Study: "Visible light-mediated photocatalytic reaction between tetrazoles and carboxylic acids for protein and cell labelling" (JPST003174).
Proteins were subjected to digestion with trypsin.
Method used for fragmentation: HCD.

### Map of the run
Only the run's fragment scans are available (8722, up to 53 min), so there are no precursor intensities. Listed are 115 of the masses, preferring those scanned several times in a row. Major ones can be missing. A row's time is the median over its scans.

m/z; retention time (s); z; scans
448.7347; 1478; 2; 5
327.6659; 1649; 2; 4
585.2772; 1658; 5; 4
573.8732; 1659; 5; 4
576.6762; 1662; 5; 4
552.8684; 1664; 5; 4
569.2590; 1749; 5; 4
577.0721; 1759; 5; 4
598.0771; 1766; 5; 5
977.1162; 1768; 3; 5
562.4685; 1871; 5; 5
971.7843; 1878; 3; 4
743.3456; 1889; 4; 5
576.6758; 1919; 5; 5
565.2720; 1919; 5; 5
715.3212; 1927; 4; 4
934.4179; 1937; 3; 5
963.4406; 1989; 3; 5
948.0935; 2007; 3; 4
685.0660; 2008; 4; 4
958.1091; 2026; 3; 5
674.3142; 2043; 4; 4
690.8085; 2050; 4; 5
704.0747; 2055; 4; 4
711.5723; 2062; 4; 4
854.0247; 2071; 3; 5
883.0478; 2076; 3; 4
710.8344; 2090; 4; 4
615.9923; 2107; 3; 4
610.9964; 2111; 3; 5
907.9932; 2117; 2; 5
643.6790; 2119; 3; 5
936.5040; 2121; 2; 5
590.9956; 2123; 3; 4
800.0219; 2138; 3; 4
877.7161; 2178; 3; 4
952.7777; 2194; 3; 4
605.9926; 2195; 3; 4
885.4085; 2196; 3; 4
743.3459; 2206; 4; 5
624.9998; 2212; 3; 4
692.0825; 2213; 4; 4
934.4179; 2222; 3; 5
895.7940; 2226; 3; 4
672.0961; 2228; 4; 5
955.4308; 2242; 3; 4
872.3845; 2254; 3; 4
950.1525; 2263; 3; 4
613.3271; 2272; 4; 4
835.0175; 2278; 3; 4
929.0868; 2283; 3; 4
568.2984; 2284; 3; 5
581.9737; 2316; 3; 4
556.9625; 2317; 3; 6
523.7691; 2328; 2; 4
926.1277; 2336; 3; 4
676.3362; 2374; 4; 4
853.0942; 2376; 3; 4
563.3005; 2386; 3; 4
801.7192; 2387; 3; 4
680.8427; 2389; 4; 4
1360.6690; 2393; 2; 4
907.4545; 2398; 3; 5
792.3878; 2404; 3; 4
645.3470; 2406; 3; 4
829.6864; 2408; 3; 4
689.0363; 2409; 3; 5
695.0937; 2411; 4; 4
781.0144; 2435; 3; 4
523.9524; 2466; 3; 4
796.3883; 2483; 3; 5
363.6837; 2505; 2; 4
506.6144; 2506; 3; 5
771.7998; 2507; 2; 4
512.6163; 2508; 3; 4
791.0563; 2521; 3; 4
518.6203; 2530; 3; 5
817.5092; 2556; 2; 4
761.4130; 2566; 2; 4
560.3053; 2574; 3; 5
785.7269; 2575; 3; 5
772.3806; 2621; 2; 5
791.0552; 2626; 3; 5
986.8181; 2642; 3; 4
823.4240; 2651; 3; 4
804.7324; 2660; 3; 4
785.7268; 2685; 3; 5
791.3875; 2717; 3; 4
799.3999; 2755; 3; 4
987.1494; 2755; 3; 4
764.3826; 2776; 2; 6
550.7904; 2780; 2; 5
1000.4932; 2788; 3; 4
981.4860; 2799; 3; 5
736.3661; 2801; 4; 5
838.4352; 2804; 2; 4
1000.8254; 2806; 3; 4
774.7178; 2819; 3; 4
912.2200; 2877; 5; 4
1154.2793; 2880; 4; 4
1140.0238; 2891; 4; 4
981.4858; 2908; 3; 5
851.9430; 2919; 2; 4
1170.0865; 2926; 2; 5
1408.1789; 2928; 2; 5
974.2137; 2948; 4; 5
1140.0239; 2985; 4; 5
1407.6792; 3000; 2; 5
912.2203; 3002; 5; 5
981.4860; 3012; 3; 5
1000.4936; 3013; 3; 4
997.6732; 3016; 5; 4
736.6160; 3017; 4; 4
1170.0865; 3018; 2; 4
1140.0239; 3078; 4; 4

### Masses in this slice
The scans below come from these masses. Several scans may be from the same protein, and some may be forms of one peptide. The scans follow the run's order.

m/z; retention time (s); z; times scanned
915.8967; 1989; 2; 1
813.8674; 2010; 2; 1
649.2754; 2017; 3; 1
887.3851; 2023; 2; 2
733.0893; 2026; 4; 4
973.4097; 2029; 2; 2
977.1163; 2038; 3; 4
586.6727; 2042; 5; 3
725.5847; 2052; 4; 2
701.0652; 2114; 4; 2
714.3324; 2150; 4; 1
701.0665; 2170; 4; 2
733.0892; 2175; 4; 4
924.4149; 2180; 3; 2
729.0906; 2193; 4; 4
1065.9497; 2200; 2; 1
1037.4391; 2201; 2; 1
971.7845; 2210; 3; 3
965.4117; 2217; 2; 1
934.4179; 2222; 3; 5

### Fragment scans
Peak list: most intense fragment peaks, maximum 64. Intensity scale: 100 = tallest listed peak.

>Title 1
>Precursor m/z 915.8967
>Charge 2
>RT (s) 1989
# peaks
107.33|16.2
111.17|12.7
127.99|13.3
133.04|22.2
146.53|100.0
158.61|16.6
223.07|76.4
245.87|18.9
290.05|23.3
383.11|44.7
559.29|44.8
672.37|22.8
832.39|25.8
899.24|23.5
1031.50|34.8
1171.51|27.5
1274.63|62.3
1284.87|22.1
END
Sequence: IKDAMIC[+57.0215]AGASGVSSC[+57.0215]M[+15.9949]G
Chance of being right: 0.90
Ions assigned: y2 (223.07), y3 (383.11), b5 (559.29), b6 (672.37), b10 (1031.50), b13 (1274.63), immonium C(cam) (133.04)

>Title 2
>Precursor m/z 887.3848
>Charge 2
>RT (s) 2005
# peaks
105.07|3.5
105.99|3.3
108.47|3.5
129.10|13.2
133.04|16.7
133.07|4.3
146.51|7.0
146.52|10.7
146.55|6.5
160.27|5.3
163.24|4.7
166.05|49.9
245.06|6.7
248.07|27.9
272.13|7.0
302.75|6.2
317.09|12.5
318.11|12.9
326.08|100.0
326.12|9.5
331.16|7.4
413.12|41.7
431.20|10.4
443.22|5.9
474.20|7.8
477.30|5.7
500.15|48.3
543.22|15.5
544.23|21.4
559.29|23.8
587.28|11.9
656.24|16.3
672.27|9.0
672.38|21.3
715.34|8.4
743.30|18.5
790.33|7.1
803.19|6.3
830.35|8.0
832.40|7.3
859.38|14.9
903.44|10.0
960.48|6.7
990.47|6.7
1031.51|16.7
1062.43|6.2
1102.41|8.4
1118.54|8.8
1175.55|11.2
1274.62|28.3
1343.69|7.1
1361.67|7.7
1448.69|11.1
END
Against scan 1, the neutral mass is about 57.02 Da lighter. The peaks in common include that scan's b5, b6, b10 and b13. Moved by the same mass: that scan's y2 to 166.05 (y1 here), y3 to 326.08 (y2 here).
Sequence: IKDAMIC[+57.0215]AGASGVSSC[+57.0215]M[+15.9949]
Chance of being right: 0.98
Ions assigned: y1 (166.05), y2 (326.08), y3 (413.12), y4 (500.15), y6 (656.24), y11 (1102.41), b5 (559.29), b6 (672.38), b7 (832.40), b8 (903.44), b9 (960.48), b10 (1031.51), b11 (1118.54), b12 (1175.55), b13 (1274.62), b14 (1361.67), b15 (1448.69), b8-H2O++ (443.22), int SC[+57.0215] (248.07), int DAM (318.11), int SGVS (331.16), int DAMI (431.20), immonium C(cam) (133.04)

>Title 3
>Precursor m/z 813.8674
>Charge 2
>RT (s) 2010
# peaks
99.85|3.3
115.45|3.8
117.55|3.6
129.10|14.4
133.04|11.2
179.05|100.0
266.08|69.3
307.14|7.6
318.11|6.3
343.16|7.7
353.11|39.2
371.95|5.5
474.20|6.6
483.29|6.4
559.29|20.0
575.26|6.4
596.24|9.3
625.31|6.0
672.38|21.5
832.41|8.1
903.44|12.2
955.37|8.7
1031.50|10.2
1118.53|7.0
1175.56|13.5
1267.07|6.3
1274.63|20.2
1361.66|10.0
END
Relative to scan 2, the neutral mass is about 147.03 Da lighter. Recurring here: scan 2's b6, b7, b8, b10, b11, b12, b13 and b14. Moved by the same mass: that scan's y2 to 179.05 (y1 here), y3 to 266.08 (y2 here), y4 to 353.11 (y3 here), y11 to 955.37 (y10 here).
Sequence: IKDAMIC[+57.0215]AGASGVSSC[+57.0215]
Chance of being right: 0.98
Ions assigned: y1 (179.05), y2 (266.08), y3 (353.11), y6 (596.24), y10 (955.37), b5 (559.29), b6 (672.38), b7 (832.41), b8 (903.44), b10 (1031.50), b11 (1118.53), b12 (1175.56), b13 (1274.63), b14 (1361.66), int DAM (318.11), immonium C(cam) (133.04)

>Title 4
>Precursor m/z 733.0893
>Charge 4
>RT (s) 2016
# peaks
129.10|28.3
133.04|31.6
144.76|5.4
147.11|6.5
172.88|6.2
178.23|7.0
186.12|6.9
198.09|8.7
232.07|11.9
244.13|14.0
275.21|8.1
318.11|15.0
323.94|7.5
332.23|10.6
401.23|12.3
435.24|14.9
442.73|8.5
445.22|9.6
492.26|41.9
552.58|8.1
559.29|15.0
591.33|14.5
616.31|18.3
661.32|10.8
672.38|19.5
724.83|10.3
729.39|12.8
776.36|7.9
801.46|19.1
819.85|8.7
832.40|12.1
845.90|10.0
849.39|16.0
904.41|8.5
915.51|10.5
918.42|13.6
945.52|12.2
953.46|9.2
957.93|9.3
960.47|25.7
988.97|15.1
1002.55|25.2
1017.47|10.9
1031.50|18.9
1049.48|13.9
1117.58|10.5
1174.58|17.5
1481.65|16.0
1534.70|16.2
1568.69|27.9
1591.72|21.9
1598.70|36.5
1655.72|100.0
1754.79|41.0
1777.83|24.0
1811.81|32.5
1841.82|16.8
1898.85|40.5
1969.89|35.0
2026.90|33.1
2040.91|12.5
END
Compared with scan 1, the neutral mass is about 1098.55 Da heavier. Shared peaks include scan 1's b5, b6 and b10. Shifted by that mass: that scan's y3 to 1481.65 (y13 here).
Sequence: IKDAMIC[+57.0215]AGASGVSSC[+57.0215]M[+15.9949]GDSGGPLVC[+57.0215]K[+57.0215]K
Chance of being right: 0.70
Ions assigned: y1 (147.11), y2 (332.23), y3 (492.26), y4 (591.33), y6 (801.46), y6++ (401.23), y8 (915.51), y9 (1002.55), y10 (1117.58), y11 (1174.58), y12++ (661.32), y13 (1481.65), y14 (1568.69), y15 (1655.72), y15+++ (552.58), y16 (1754.79), y17 (1811.81), y18 (1898.85), y19 (1969.89), y20 (2026.90), y21++ (1049.48), b5 (559.29), b6 (672.38), b7 (832.40), b9 (960.47), b10 (1031.50), y1-H2O (129.10), y15-NH3++ (819.85), y21-CH4SO++ (1017.47), b16-NH3 (1591.72), int C[+57.0215]A (232.07), int DAM (318.11), int VC[+57.0215]K[+57.0215] (445.22), immonium C(cam) (133.04)

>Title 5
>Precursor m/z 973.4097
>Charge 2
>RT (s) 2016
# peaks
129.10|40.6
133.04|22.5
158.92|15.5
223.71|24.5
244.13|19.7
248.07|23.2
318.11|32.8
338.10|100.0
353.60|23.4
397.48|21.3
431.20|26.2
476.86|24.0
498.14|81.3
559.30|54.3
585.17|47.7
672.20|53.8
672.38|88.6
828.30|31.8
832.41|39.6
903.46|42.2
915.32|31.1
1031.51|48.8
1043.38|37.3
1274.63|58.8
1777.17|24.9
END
Relative to scan 1, the neutral mass is about 115.03 Da heavier. Recurring here: that scan's b5, b10 and b13. Moved by the same mass: scan 1's y2 to 338.10 (y3 here), y3 to 498.14 (y4 here).
Sequence: IKDAMIC[+57.0215]AGASGVSSC[+57.0215]M[+15.9949]GD
Chance of being right: 0.98
Ions assigned: y3 (338.10), y4 (498.14), y5 (585.17), y6 (672.20), y8 (828.30), y9 (915.32), y11 (1043.38), b5 (559.30), b6 (672.38), b7 (832.41), b8 (903.46), b10 (1031.51), b13 (1274.63), int KD (244.13), int SC[+57.0215] (248.07), int DAM (318.11), int DAMI (431.20), immonium C(cam) (133.04)

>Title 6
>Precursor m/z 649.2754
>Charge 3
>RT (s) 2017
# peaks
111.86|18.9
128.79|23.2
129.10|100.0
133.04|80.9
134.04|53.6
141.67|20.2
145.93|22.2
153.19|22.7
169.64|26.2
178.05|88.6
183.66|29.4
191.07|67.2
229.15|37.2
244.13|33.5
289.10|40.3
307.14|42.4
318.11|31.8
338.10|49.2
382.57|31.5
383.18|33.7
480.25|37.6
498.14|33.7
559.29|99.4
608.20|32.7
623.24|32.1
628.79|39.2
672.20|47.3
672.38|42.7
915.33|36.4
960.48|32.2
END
Same neutral mass as scan 5, in a different charge state and at about the same time. The peaks in common include scan 5's b5, b6, y3, y4, y6 and y9.
Sequence: IKDAMIC[+57.0215]AGASGVSSC[+57.0215]M[+15.9949]GD
Chance of being right: 0.99
Ions assigned: y1 (134.04), y2 (191.07), y3 (338.10), y4 (498.14), y6 (672.20), y9 (915.33), b5 (559.29), b6 (672.38), b9 (960.48), y6-CH4SO (608.20), int SGV (244.13), int C[+57.0215]AG (289.10), int DAM (318.11), immonium C(cam) (133.04)

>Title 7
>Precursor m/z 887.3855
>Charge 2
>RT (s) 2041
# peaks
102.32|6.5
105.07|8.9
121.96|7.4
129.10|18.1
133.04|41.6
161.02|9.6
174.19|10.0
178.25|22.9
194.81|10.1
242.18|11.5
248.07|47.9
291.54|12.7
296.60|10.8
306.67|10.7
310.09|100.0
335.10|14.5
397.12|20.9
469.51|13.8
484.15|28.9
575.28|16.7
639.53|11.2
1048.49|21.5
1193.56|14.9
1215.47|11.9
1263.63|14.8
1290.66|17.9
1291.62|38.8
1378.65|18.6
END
Sequence: IKDAM[+15.9949]IC[+57.0215]AGASGVSSC[+57.0215]M
Chance of being right: 0.90
Ions assigned: y2 (310.09), y3 (397.12), y4 (484.15), b2 (242.18), b5 (575.28), int SSC[+57.0215] (335.10), immonium C(cam) (133.04)

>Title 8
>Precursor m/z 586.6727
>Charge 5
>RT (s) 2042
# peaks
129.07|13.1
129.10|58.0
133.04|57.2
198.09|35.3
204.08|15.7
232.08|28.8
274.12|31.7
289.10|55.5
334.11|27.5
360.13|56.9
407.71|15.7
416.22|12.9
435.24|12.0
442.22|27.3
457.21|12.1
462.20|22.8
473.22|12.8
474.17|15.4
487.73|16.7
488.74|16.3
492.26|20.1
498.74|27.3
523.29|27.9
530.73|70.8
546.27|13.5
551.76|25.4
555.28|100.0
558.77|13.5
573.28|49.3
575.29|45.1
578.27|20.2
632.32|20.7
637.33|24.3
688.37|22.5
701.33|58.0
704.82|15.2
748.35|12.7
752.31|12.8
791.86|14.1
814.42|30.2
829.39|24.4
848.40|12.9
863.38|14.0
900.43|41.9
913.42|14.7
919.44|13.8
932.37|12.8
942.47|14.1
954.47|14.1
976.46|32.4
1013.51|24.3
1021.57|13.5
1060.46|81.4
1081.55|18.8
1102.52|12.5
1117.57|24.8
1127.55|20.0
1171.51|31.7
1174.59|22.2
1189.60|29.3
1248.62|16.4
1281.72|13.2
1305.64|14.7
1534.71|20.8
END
Sequence: unassigned

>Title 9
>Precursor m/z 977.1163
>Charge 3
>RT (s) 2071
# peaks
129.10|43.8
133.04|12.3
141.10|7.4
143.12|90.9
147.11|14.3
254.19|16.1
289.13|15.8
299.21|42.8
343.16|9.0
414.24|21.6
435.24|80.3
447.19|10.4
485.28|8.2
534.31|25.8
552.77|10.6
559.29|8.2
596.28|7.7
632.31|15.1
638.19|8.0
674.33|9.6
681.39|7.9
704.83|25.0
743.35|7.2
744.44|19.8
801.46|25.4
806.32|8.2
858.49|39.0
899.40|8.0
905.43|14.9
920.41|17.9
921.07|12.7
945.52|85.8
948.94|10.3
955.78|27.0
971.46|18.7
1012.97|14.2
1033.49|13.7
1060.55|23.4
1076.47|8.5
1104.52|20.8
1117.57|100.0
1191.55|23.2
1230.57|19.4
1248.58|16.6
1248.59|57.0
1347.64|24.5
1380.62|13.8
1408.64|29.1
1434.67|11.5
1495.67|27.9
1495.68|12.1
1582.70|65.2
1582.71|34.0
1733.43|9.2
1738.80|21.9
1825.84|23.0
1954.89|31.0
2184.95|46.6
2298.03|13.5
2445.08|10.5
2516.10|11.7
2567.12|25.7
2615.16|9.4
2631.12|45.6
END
Sequence: [+57.0215]-IKDAM[+15.9949]IC[+57.0215]AGASGVSSC[+57.0215]MGDSGGPLVC[+57.0215]KK
Chance of being right: 0.50
Other candidates: IK[+57.0215]DAM[+15.9949]IC[+57.0215]AGASGVSSC[+57.0215]MGDSGGPLVC[+57.0215]KK, probability 0.25
Ions assigned, taking the likeliest candidate: y1 (147.11), y3 (435.24), y4 (534.31), y6 (744.44), y7 (801.46), y8 (858.49), y9 (945.52), y10 (1060.55), y11 (1117.57), y11++ (559.29), y13 (1408.64), y13++ (704.83), y14 (1495.67), y15 (1582.71), y17 (1738.80), y18 (1825.84), y19++ (948.94), y21++ (1012.97), y22 (2184.95), y23 (2298.03), y24 (2445.08), y25 (2516.10), y26 (2631.12), y27+++ (920.41), b2 (299.21), b3 (414.24), b4 (485.28), b5 (632.31), b7 (905.43), b9 (1033.49), b10 (1104.52), b10++ (552.77), b11 (1191.55), b11++ (596.28), b12 (1248.58), b13 (1347.64), b13++ (674.33), b14 (1434.67), y1-H2O (129.10), b2-H2O++ (141.10), b12-H2O (1230.57), a1 (143.12), precursor-CH4SO+++ (955.78), int C[+57.0215]K (289.13), int DAM[+15.9949]I (447.19), immonium C(cam) (133.04)

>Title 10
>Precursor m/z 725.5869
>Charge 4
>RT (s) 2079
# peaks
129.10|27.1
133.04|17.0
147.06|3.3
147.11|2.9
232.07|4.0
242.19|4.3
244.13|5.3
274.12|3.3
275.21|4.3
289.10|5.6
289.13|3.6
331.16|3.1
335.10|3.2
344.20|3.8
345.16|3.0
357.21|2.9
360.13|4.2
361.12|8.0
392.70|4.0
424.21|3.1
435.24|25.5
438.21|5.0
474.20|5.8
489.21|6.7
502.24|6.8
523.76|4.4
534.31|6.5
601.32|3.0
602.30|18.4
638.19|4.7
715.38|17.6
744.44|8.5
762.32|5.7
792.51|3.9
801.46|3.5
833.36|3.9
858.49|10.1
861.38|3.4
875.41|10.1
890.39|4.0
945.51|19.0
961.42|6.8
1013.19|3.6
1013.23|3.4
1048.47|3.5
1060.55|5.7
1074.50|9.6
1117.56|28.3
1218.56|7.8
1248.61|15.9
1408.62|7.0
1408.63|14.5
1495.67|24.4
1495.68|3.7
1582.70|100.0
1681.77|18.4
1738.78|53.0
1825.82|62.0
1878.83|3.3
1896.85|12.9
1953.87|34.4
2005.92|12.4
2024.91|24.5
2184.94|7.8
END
Sequence: no reliable match

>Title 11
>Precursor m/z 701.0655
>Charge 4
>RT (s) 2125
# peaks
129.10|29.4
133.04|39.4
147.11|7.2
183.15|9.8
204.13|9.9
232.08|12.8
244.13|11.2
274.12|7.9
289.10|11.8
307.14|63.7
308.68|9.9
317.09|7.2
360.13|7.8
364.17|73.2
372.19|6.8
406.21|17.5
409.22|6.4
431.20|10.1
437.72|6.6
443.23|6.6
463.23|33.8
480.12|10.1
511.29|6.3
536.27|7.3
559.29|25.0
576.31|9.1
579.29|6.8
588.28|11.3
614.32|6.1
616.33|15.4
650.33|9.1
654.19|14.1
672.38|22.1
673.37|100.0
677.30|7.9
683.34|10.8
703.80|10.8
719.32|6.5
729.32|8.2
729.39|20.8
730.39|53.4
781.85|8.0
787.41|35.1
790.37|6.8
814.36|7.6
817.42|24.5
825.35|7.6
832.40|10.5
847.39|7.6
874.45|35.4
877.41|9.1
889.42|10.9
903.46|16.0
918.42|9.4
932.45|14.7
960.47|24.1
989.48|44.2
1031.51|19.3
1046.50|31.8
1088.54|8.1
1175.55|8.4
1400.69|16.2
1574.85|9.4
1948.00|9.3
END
Sequence: unassigned

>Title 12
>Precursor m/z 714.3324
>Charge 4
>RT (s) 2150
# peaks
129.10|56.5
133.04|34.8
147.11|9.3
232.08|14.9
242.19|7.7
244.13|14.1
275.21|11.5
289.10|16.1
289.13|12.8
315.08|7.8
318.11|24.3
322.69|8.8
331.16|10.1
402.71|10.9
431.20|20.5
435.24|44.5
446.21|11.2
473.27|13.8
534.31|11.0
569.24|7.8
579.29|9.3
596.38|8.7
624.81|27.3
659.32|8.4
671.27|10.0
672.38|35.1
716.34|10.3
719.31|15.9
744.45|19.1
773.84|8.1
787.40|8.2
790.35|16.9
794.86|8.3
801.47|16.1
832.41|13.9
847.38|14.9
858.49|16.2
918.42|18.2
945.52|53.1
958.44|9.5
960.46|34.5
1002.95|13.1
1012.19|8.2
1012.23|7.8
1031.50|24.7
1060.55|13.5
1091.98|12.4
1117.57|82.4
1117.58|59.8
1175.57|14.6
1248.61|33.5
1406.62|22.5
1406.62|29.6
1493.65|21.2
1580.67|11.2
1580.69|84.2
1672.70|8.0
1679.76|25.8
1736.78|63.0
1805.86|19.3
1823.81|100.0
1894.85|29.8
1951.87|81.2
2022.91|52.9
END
Compared with scan 5, this peptide measures about 908.50 Da heavier. The peaks in common include scan 5's b6, b7 and b10. Moved by the same mass: that scan's y5 to 1493.65 (y14 here), y6 to 1580.69 (y15 here), y8 to 1736.78 (y17 here), y9 to 1823.81 (y18 here), y11 to 1951.87 (y20 here).
Sequence: IKDAMIC[+57.0215]AGASGVSS[-18.0106]C[+57.0215]M[+15.9949]GDSGGPLVC[+57.0215]KK
Chance of being right: 0.65
Other candidates: IKDAMIC[+57.0215]AGASGVS[-18.0106]SC[+57.0215]M[+15.9949]GDSGGPLVC[+57.0215]KK, probability 0.20
Ions assigned, taking the likeliest candidate: y1 (147.11), y2 (275.21), y3 (435.24), y4 (534.31), y6 (744.45), y7 (801.47), y8 (858.49), y9 (945.52), y9++ (473.27), y10 (1060.55), y11 (1117.57), y14 (1493.65), y15 (1580.69), y16 (1679.76), y17 (1736.78), y18 (1823.81), y19 (1894.85), y20 (1951.87), y21 (2022.91), y22++ (1091.98), b2 (242.19), b6 (672.38), b7 (832.41), b9 (960.46), b10 (1031.50), b12 (1175.57), y1-H2O (129.10), y13-H2O (1406.62), y21-H2O++ (1002.95), int C[+57.0215]A (232.08), int KD (244.13), int C[+57.0215]AG (289.10), int C[+57.0215]K (289.13), int DAM (318.11), int DAMI (431.20), int KDAM (446.21), immonium C(cam) (133.04)

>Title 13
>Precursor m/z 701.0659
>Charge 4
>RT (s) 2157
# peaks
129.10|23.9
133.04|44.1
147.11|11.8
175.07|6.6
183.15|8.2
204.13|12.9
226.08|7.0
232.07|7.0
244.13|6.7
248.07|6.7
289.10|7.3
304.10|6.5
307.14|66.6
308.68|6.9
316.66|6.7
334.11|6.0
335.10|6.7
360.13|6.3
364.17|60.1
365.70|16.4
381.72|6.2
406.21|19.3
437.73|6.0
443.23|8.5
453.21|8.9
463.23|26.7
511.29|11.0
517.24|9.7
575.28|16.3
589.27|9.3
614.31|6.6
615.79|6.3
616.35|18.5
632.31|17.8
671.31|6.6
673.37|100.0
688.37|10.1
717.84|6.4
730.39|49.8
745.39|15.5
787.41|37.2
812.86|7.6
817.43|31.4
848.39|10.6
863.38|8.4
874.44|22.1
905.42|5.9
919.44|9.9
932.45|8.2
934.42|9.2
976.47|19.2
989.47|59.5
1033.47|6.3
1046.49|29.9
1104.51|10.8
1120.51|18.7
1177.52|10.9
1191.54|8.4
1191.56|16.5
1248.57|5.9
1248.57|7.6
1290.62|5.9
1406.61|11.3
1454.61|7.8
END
Sequence: [+57.0215]-IKDAM[+15.9949]IC[+57.0215]AGASGVSSC[+57.0215]MGDSGGPLVC[+57.0215]K
Chance of being right: 0.30
Other candidates: IK[+57.0215]DAM[+15.9949]IC[+57.0215]AGASGVSSC[+57.0215]MGDSGGPLVC[+57.0215]K, probability 0.25; IKD[+57.0215]AM[+15.9949]IC[+57.0215]AGASGVSSC[+57.0215]MGDSGGPLVC[+57.0215]K, probability 0.10
Ions assigned, taking the likeliest candidate: y1 (147.11), y2 (307.14), y3 (406.21), y5 (616.35), y5++ (308.68), y6 (673.37), y7 (730.39), y7++ (365.70), y8 (817.43), y9 (932.45), y10 (989.47), y11 (1120.51), y14 (1454.61), b5 (632.31), b5++ (316.66), b6 (745.39), b7 (905.42), b7++ (453.21), b8 (976.47), b9 (1033.47), b9++ (517.24), b10 (1104.51), b11 (1191.54), b12 (1248.57), b14++ (717.84), y1-H2O (129.10), b12-H2O++ (615.79), precursor+++ (934.42), int SS (175.07), int C[+57.0215]A (232.07), int KD (244.13), int SC[+57.0215] (248.07), int C[+57.0215]AG (289.10), int MGD (304.10), int DAM[+15.9949] (334.11), int SSC[+57.0215] (335.10), int C[+57.0215]AGA (360.13), immonium C(cam) (133.04)

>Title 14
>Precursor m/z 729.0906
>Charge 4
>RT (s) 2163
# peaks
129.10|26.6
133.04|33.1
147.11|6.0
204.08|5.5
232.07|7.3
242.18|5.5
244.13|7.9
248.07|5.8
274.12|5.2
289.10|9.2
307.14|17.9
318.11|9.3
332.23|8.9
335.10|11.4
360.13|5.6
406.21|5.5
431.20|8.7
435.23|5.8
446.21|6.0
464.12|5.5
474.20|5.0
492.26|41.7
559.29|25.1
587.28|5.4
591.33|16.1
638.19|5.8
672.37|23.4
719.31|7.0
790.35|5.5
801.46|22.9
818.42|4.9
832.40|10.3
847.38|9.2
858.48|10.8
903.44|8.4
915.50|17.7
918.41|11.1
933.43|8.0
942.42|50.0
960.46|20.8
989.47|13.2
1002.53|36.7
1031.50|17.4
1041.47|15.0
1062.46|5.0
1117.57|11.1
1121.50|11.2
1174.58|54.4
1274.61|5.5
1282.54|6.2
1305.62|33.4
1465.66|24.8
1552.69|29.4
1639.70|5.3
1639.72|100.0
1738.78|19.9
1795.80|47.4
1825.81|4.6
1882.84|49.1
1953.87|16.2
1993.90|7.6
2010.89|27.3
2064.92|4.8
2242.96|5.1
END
Against scan 3, this peptide measures about 1286.61 Da heavier. Shared peaks include scan 3's b5, b6, b7, b8, b10 and b13. Shifted by that mass: scan 3's y1 to 1465.66 (y13 here), y2 to 1552.69 (y14 here), y3 to 1639.72 (y15 here), y6 to 1882.84 (y18 here).
Sequence: IKDAMIC[+57.0215]AGASGVSSC[+57.0215]MGDSGGPLVC[+57.0215]K[+57.0215]K
Chance of being right: 0.90
Ions assigned: y1 (147.11), y2 (332.23), y3 (492.26), y4 (591.33), y6 (801.46), y7 (858.48), y8 (915.50), y9 (1002.53), y10 (1117.57), y11 (1174.58), y12 (1305.62), y13 (1465.66), y14 (1552.69), y15 (1639.72), y16 (1738.78), y17 (1795.80), y18 (1882.84), y19 (1953.87), y20 (2010.89), y21++ (1041.47), b2 (242.18), b5 (559.29), b6 (672.37), b7 (832.40), b8 (903.44), b9 (960.46), b10 (1031.50), b13 (1274.61), y1-H2O (129.10), y21-NH3 (2064.92), int C[+57.0215]A-CO (204.08), int C[+57.0215]A (232.07), int KD (244.13), int SC[+57.0215] (248.07), int IC[+57.0215] (274.12), int C[+57.0215]AG (289.10), int DAM (318.11), int SSC[+57.0215] (335.10), int C[+57.0215]AGA (360.13), int DAMI (431.20), int KDAM (446.21), int C[+57.0215]MGD (464.12), immonium C(cam) (133.04)

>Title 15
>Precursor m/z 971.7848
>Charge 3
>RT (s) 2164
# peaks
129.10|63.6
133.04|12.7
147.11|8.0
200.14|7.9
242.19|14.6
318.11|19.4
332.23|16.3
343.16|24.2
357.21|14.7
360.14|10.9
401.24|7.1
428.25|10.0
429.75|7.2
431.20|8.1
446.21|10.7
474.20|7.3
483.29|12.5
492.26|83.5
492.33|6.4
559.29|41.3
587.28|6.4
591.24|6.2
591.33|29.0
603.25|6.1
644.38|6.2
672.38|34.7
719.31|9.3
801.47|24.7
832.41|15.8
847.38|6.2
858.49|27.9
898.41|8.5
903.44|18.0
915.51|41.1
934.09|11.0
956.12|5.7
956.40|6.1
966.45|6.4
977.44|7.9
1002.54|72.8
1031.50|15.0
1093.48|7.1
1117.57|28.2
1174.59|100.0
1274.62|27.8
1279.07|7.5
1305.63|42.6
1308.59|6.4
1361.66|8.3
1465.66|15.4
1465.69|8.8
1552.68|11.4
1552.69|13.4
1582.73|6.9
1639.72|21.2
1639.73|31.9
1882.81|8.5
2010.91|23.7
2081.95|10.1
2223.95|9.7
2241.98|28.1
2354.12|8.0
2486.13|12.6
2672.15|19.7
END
Same neutral mass as scan 14, in a different charge state and at about the same time. The peaks in common include scan 14's y9, y10, y11, y12, y13, y14, y15 and y20.
Sequence: IKDAMIC[+57.0215]AGASGVSSC[+57.0215]MGDSGGPLVC[+57.0215]K[+57.0215]K
Chance of being right: 0.90
Ions assigned: y1 (147.11), y2 (332.23), y3 (492.26), y4 (591.33), y6 (801.47), y6++ (401.24), y7 (858.49), y7++ (429.75), y8 (915.51), y9 (1002.54), y10 (1117.57), y11 (1174.59), y12 (1305.63), y13 (1465.66), y14 (1552.69), y15 (1639.72), y17++ (898.41), y19++ (977.44), y20 (2010.91), y21 (2081.95), y22 (2241.98), y25++ (1279.07), y26 (2672.15), y27+++ (934.09), b2 (242.19), b3 (357.21), b4 (428.25), b5 (559.29), b6 (672.38), b7 (832.41), b8 (903.44), b10 (1031.50), b13 (1274.62), b14 (1361.66), b19++ (956.40), y1-H2O (129.10), y22-H2O (2223.95), a6 (644.38), int DAM (318.11), int C[+57.0215]AGA (360.14), int DAMI (431.20), int KDAM (446.21), immonium C(cam) (133.04)

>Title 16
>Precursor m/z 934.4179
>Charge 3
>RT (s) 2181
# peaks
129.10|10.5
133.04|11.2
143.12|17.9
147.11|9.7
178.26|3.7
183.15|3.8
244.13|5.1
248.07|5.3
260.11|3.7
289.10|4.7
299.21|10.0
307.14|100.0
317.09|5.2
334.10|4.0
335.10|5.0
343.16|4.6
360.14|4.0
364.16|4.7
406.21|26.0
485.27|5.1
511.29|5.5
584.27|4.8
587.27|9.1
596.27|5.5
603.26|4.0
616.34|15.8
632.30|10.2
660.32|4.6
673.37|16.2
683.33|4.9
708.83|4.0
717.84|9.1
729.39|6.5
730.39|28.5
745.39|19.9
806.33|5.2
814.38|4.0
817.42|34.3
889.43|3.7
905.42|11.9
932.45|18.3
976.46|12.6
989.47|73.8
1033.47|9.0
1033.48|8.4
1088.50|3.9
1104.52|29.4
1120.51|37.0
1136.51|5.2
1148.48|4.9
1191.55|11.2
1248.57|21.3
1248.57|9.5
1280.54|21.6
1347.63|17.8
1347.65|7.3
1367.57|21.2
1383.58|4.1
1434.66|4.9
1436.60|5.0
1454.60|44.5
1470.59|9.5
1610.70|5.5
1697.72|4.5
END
Sequence: IK[+57.0215]DAM[+15.9949]IC[+57.0215]AGASGVSSC[+57.0215]MGDSGGPLVC[+57.0215]K
Chance of being right: 0.50
Other candidates: [+57.0215]-IKDAM[+15.9949]IC[+57.0215]AGASGVSSC[+57.0215]MGDSGGPLVC[+57.0215]K, probability 0.20
Ions assigned, taking the likeliest candidate: y1 (147.11), y2 (307.14), y3 (406.21), y5 (616.34), y6 (673.37), y7 (730.39), y8 (817.42), y9 (932.45), y10 (989.47), y11 (1120.51), y12 (1280.54), y13 (1367.57), y14 (1454.60), y16 (1610.70), y17 (1697.72), b2 (299.21), b4 (485.27), b5 (632.30), b6 (745.39), b7 (905.42), b8 (976.46), b9 (1033.48), b10 (1104.52), b11 (1191.55), b11++ (596.27), b12 (1248.57), b13 (1347.63), b14 (1434.66), b14++ (717.84), y1-H2O (129.10), y14-H2O (1436.60), b11-H2O++ (587.27), b14-H2O++ (708.83), int SGV (244.13), int SC[+57.0215] (248.07), int VC[+57.0215] (260.11), int C[+57.0215]AG (289.10), int SSC[+57.0215]-H2O (317.09), int DAM[+15.9949] (334.10), int SSC[+57.0215] (335.10), immonium C(cam) (133.04)

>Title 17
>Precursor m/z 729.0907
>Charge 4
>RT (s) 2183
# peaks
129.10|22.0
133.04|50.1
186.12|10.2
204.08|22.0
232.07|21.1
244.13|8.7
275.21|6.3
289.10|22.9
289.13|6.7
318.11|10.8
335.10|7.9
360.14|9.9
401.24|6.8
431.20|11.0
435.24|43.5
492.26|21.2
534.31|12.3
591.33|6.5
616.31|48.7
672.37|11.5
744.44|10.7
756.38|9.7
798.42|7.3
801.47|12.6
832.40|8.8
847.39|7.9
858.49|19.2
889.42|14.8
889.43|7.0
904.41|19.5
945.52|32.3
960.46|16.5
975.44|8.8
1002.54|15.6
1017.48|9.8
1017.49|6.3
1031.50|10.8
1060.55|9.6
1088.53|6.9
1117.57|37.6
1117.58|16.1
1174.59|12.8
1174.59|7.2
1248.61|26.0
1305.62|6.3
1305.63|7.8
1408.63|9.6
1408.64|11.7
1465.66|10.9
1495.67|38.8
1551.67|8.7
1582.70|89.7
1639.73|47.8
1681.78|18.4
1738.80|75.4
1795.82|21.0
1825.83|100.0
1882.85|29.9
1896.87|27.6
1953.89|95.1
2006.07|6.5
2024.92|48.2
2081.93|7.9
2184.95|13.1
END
Sequence: IK[+57.0215]DAMIC[+57.0215]AGASGVSSC[+57.0215]MGDSGGPLVC[+57.0215]KK
Chance of being right: 0.35
Other candidates: [+57.0215]-IKDAMIC[+57.0215]AGASGVSSC[+57.0215]MGDSGGPLVC[+57.0215]KK, probability 0.15; IKD[+57.0215]AMIC[+57.0215]AGASGVSSC[+57.0215]MGDSGGPLVC[+57.0215]KK, probability 0.15
Ions assigned, taking the likeliest candidate: y2 (275.21), y3 (435.24), y4 (534.31), y6 (744.44), y7 (801.47), y7++ (401.24), y8 (858.49), y9 (945.52), y10 (1060.55), y11 (1117.57), y12 (1248.61), y13 (1408.63), y14 (1495.67), y15 (1582.70), y16 (1681.78), y17 (1738.80), y18 (1825.83), y19 (1896.87), y20 (1953.89), y21 (2024.92), y22 (2184.95), b5 (616.31), b7 (889.42), b8 (960.46), b9 (1017.48), b10 (1088.53), y1-H2O (129.10), y18-H2O++ (904.41), int C[+57.0215]A-CO (204.08), int C[+57.0215]A (232.07), int SGV (244.13), int C[+57.0215]AG (289.10), int C[+57.0215]K (289.13), int DAM (318.11), int SSC[+57.0215] (335.10), int C[+57.0215]AGA (360.14), immonium C(cam) (133.04)

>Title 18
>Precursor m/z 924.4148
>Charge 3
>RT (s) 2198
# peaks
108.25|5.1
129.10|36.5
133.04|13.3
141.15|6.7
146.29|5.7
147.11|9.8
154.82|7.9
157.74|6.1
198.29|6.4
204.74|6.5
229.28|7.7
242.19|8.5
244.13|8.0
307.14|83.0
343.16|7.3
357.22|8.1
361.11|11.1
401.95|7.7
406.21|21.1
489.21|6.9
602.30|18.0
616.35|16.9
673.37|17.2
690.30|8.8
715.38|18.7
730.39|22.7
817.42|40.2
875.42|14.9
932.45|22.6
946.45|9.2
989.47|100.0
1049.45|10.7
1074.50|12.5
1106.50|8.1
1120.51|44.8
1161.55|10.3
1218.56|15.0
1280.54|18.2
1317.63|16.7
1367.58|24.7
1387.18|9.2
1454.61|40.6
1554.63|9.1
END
Sequence: no reliable match

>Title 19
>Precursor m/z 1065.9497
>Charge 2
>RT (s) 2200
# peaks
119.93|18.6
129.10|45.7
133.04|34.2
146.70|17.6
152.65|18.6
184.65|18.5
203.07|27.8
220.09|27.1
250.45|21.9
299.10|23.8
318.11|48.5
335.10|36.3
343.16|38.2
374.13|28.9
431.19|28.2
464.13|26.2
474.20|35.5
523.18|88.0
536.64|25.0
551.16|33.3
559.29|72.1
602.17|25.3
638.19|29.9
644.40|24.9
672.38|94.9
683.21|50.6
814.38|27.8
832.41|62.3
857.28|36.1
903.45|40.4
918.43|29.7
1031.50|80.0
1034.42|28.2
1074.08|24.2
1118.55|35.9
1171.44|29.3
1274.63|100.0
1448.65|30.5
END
Relative to scan 3, this peptide measures about 504.16 Da heavier. The peaks in common include scan 3's b5, b6, b7, b8, b10, b11 and b13. Shifted by that mass: scan 3's y1 to 683.21 (y7 here), y3 to 857.28 (y9 here).
Sequence: IKDAMIC[+57.0215]AGASGVSSC[+57.0215]MGDSGG
Chance of being right: 0.99
Ions assigned: y3 (220.09), y6 (523.18), y7 (683.21), y9 (857.28), y13 (1171.44), b5 (559.29), b6 (672.38), b7 (832.41), b8 (903.45), b10 (1031.50), b11 (1118.55), b13 (1274.63), y5-H2O (374.13), int DS (203.07), int DAM (318.11), int SSC[+57.0215] (335.10), int DAMI (431.19), int C[+57.0215]MGD (464.13), immonium C(cam) (133.04)

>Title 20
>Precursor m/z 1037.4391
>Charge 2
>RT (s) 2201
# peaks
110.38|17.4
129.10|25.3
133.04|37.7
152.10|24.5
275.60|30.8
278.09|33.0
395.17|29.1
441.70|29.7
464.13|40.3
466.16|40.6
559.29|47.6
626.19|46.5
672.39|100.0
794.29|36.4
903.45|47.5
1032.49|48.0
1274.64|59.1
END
Against scan 19, this peptide measures about 57.02 Da lighter. Recurring here: that scan's b5, b6, b8 and b13. Moved by the same mass: that scan's y6 to 466.16 (y5 here), y7 to 626.19 (y6 here).
Sequence: IKDAMIC[+57.0215]AGASGVSSC[+57.0215]MGDSG
Chance of being right: 0.90
Ions assigned: y5 (466.16), y6 (626.19), b5 (559.29), b6 (672.39), b8 (903.45), b13 (1274.64), int C[+57.0215]MGD (464.13), immonium C(cam) (133.04)

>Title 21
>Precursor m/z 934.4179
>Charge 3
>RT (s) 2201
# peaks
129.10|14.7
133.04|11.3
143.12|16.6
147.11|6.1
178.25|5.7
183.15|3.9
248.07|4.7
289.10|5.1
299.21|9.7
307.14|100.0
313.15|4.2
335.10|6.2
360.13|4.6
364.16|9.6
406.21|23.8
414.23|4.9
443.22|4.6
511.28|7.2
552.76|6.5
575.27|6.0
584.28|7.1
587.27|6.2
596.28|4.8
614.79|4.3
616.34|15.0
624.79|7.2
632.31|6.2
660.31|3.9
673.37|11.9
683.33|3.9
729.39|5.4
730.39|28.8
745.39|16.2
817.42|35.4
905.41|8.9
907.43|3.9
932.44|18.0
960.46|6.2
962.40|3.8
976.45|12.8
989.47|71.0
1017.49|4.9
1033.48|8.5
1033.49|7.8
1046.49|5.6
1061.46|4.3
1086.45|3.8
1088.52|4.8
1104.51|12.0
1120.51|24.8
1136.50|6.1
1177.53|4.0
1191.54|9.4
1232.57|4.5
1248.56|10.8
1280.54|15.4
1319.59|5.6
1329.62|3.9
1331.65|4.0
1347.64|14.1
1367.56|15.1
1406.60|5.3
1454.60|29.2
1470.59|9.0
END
Sequence: IK[+57.0215]DAM[+15.9949]IC[+57.0215]AGASGVSSC[+57.0215]MGDSGGPLVC[+57.0215]K
Chance of being right: 0.35
Other candidates: [+57.0215]-IKDAM[+15.9949]IC[+57.0215]AGASGVSSC[+57.0215]MGDSGGPLVC[+57.0215]K, probability 0.35
Ions assigned, taking the likeliest candidate: y1 (147.11), y2 (307.14), y3 (406.21), y5 (616.34), y6 (673.37), y7 (730.39), y8 (817.42), y9 (932.44), y10 (989.47), y11 (1120.51), y12 (1280.54), y13 (1367.56), y14 (1454.60), b2 (299.21), b3 (414.23), b5 (632.31), b6 (745.39), b7 (905.41), b8 (976.45), b9 (1033.48), b10 (1104.51), b10++ (552.76), b11 (1191.54), b11++ (596.28), b12 (1248.56), b12++ (624.79), b13 (1347.64), y1-H2O (129.10), b11-H2O++ (587.27), b13-H2O (1329.62), int SC[+57.0215] (248.07), int C[+57.0215]AG (289.10), int SSC[+57.0215] (335.10), int C[+57.0215]AGA (360.13), immonium C(cam) (133.04)

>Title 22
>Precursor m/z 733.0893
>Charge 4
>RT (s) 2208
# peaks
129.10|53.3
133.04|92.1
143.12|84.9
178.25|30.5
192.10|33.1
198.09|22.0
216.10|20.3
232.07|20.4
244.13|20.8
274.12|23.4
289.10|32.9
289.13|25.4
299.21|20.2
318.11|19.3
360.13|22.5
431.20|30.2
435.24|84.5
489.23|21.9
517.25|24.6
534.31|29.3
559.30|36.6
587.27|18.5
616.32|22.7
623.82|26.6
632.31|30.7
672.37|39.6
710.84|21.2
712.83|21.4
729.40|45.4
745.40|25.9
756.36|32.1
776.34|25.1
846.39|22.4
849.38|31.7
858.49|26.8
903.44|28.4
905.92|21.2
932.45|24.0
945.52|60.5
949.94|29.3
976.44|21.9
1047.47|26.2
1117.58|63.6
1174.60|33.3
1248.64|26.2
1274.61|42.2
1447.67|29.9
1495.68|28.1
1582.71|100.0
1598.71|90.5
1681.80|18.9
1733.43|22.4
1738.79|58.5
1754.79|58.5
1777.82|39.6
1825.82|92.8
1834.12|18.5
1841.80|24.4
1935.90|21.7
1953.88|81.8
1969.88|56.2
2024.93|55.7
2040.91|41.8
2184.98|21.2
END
Sequence: IK[+57.0215]DAM[+15.9949]IC[+57.0215]AGASGVSSC[+57.0215]MGDSGGPLVC[+57.0215]KK
Chance of being right: 0.35
Other candidates: [+57.0215]-IKDAM[+15.9949]IC[+57.0215]AGASGVSSC[+57.0215]MGDSGGPLVC[+57.0215]KK, probability 0.20; [+57.0215]-IKDAMIC[+57.0215]AGASGVSSC[+57.0215]M[+15.9949]GDSGGPLVC[+57.0215]KK, probability 0.15
Ions assigned, taking the likeliest candidate: y3 (435.24), y4 (534.31), y8 (858.49), y9 (945.52), y11 (1117.58), y11++ (559.30), y14 (1495.68), y15 (1582.71), y16 (1681.80), y17 (1738.79), y18 (1825.82), y20 (1953.88), y21 (2024.93), y22 (2184.98), b2 (299.21), b5 (632.31), b6 (745.40), b9++ (517.25), y1-H2O (129.10), y20-H2O (1935.90), b11-H2O++ (587.27), int GAS-H2O (198.09), int GAS (216.10), int SGV (244.13), int C[+57.0215]AG (289.10), immonium C(cam) (133.04)

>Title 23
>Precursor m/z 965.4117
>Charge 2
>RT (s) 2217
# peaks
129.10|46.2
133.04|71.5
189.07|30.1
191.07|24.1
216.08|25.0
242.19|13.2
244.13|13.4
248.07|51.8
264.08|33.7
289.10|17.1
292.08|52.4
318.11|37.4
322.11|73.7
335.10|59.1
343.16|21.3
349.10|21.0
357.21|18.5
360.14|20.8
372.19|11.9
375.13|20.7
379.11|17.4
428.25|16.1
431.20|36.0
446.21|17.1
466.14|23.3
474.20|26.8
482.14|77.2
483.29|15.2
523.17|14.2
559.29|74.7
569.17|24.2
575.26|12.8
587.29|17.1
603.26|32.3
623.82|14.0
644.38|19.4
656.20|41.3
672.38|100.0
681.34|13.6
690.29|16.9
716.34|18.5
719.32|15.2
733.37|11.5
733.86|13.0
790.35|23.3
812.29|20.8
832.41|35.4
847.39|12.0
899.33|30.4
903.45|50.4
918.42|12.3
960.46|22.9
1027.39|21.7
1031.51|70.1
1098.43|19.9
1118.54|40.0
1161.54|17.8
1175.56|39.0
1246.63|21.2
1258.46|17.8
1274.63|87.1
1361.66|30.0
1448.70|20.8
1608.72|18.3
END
Relative to scan 6, this peptide measures about 16.00 Da lighter. Recurring here: that scan's b5, b6, b9 and y2. Moved by the same mass: that scan's y3 to 322.11, y4 to 482.14, y6 to 656.20, y9 to 899.33.
Sequence: IKDAMIC[+57.0215]AGASGVSSC[+57.0215]MGD
Chance of being right: 0.98
Ions assigned: y2 (191.07), y3 (322.11), y4 (482.14), y5 (569.17), y6 (656.20), y8 (812.29), y9 (899.33), y11 (1027.39), y12 (1098.43), y13 (1258.46), b2 (242.19), b3 (357.21), b4 (428.25), b5 (559.29), b6 (672.38), b7 (832.41), b8 (903.45), b9 (960.46), b10 (1031.51), b11 (1118.54), b12 (1175.56), b13 (1274.63), b14 (1361.66), b14++ (681.34), b15 (1448.70), b16 (1608.72), a6 (644.38), a13 (1246.63), int MG (189.07), int KD (244.13), int SC[+57.0215] (248.07), int C[+57.0215]M-CO (264.08), int C[+57.0215]AG (289.10), int C[+57.0215]M (292.08), int DAM (318.11), int SSC[+57.0215] (335.10), int C[+57.0215]MG (349.10), int C[+57.0215]AGA (360.14), int SC[+57.0215]M (379.11), int DAMI (431.20), int KDAM (446.21), int SSC[+57.0215]M (466.14), immonium C(cam) (133.04)

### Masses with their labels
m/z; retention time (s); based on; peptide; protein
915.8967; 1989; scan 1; IKDAMIC[+57.0215]AGASGVSSC[+57.0215]M[+15.9949]G; Chymotrypsinogen A (P00766)
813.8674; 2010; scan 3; IKDAMIC[+57.0215]AGASGVSSC[+57.0215]; Chymotrypsinogen A (P00766)
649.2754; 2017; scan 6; IKDAMIC[+57.0215]AGASGVSSC[+57.0215]M[+15.9949]GD; Chymotrypsinogen A (P00766)
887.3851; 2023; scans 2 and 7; IKDAMIC[+57.0215]AGASGVSSC[+57.0215]M[+15.9949]; Chymotrypsinogen A (P00766)
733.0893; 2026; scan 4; IKDAMIC[+57.0215]AGASGVSSC[+57.0215]M[+15.9949]GDSGGPLVC[+57.0215]K[+57.0215]K (uncertain); Chymotrypsinogen A (P00766), if the peptide is right
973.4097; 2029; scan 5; IKDAMIC[+57.0215]AGASGVSSC[+57.0215]M[+15.9949]GD; Chymotrypsinogen A (P00766)
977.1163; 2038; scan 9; [+57.0215]-IKDAM[+15.9949]IC[+57.0215]AGASGVSSC[+57.0215]MGDSGGPLVC[+57.0215]KK (uncertain); Chymotrypsinogen A (P00766), if the peptide is right
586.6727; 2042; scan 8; not assigned; -
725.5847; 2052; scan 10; not assigned; -
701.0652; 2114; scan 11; not assigned; -
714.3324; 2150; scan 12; IKDAMIC[+57.0215]AGASGVSS[-18.0106]C[+57.0215]M[+15.9949]GDSGGPLVC[+57.0215]KK (site uncertain); Chymotrypsinogen A (P00766)
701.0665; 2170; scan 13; [+57.0215]-IKDAM[+15.9949]IC[+57.0215]AGASGVSSC[+57.0215]MGDSGGPLVC[+57.0215]K (only a guess); Chymotrypsinogen A (P00766), if the peptide is right
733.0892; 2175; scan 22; IK[+57.0215]DAM[+15.9949]IC[+57.0215]AGASGVSSC[+57.0215]MGDSGGPLVC[+57.0215]KK (only a guess); Chymotrypsinogen A (P00766), if the peptide is right
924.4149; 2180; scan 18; not assigned; -
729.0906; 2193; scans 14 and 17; IKDAMIC[+57.0215]AGASGVSSC[+57.0215]MGDSGGPLVC[+57.0215]K[+57.0215]K; Chymotrypsinogen A (P00766)
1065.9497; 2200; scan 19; IKDAMIC[+57.0215]AGASGVSSC[+57.0215]MGDSGG; Chymotrypsinogen A (P00766)
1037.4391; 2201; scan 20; IKDAMIC[+57.0215]AGASGVSSC[+57.0215]MGDSG; Chymotrypsinogen A (P00766)
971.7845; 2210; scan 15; IKDAMIC[+57.0215]AGASGVSSC[+57.0215]MGDSGGPLVC[+57.0215]K[+57.0215]K; Chymotrypsinogen A (P00766)
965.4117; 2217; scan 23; IKDAMIC[+57.0215]AGASGVSSC[+57.0215]MGD; Chymotrypsinogen A (P00766)
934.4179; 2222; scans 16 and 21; IK[+57.0215]DAM[+15.9949]IC[+57.0215]AGASGVSSC[+57.0215]MGDSGGPLVC[+57.0215]K (only a guess); Chymotrypsinogen A (P00766), if the peptide is right

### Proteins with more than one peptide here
- Scans 1, 2, 3, 5, 6, 7, 12, 14, 15, 19, 20 and 23: 7 peptides of Chymotrypsinogen A (P00766, Bos taurus). These scans cover residues 176-203 of its 245 residues. Scans 4, 9, 13, 16, 17, 21 and 22 may belong here too.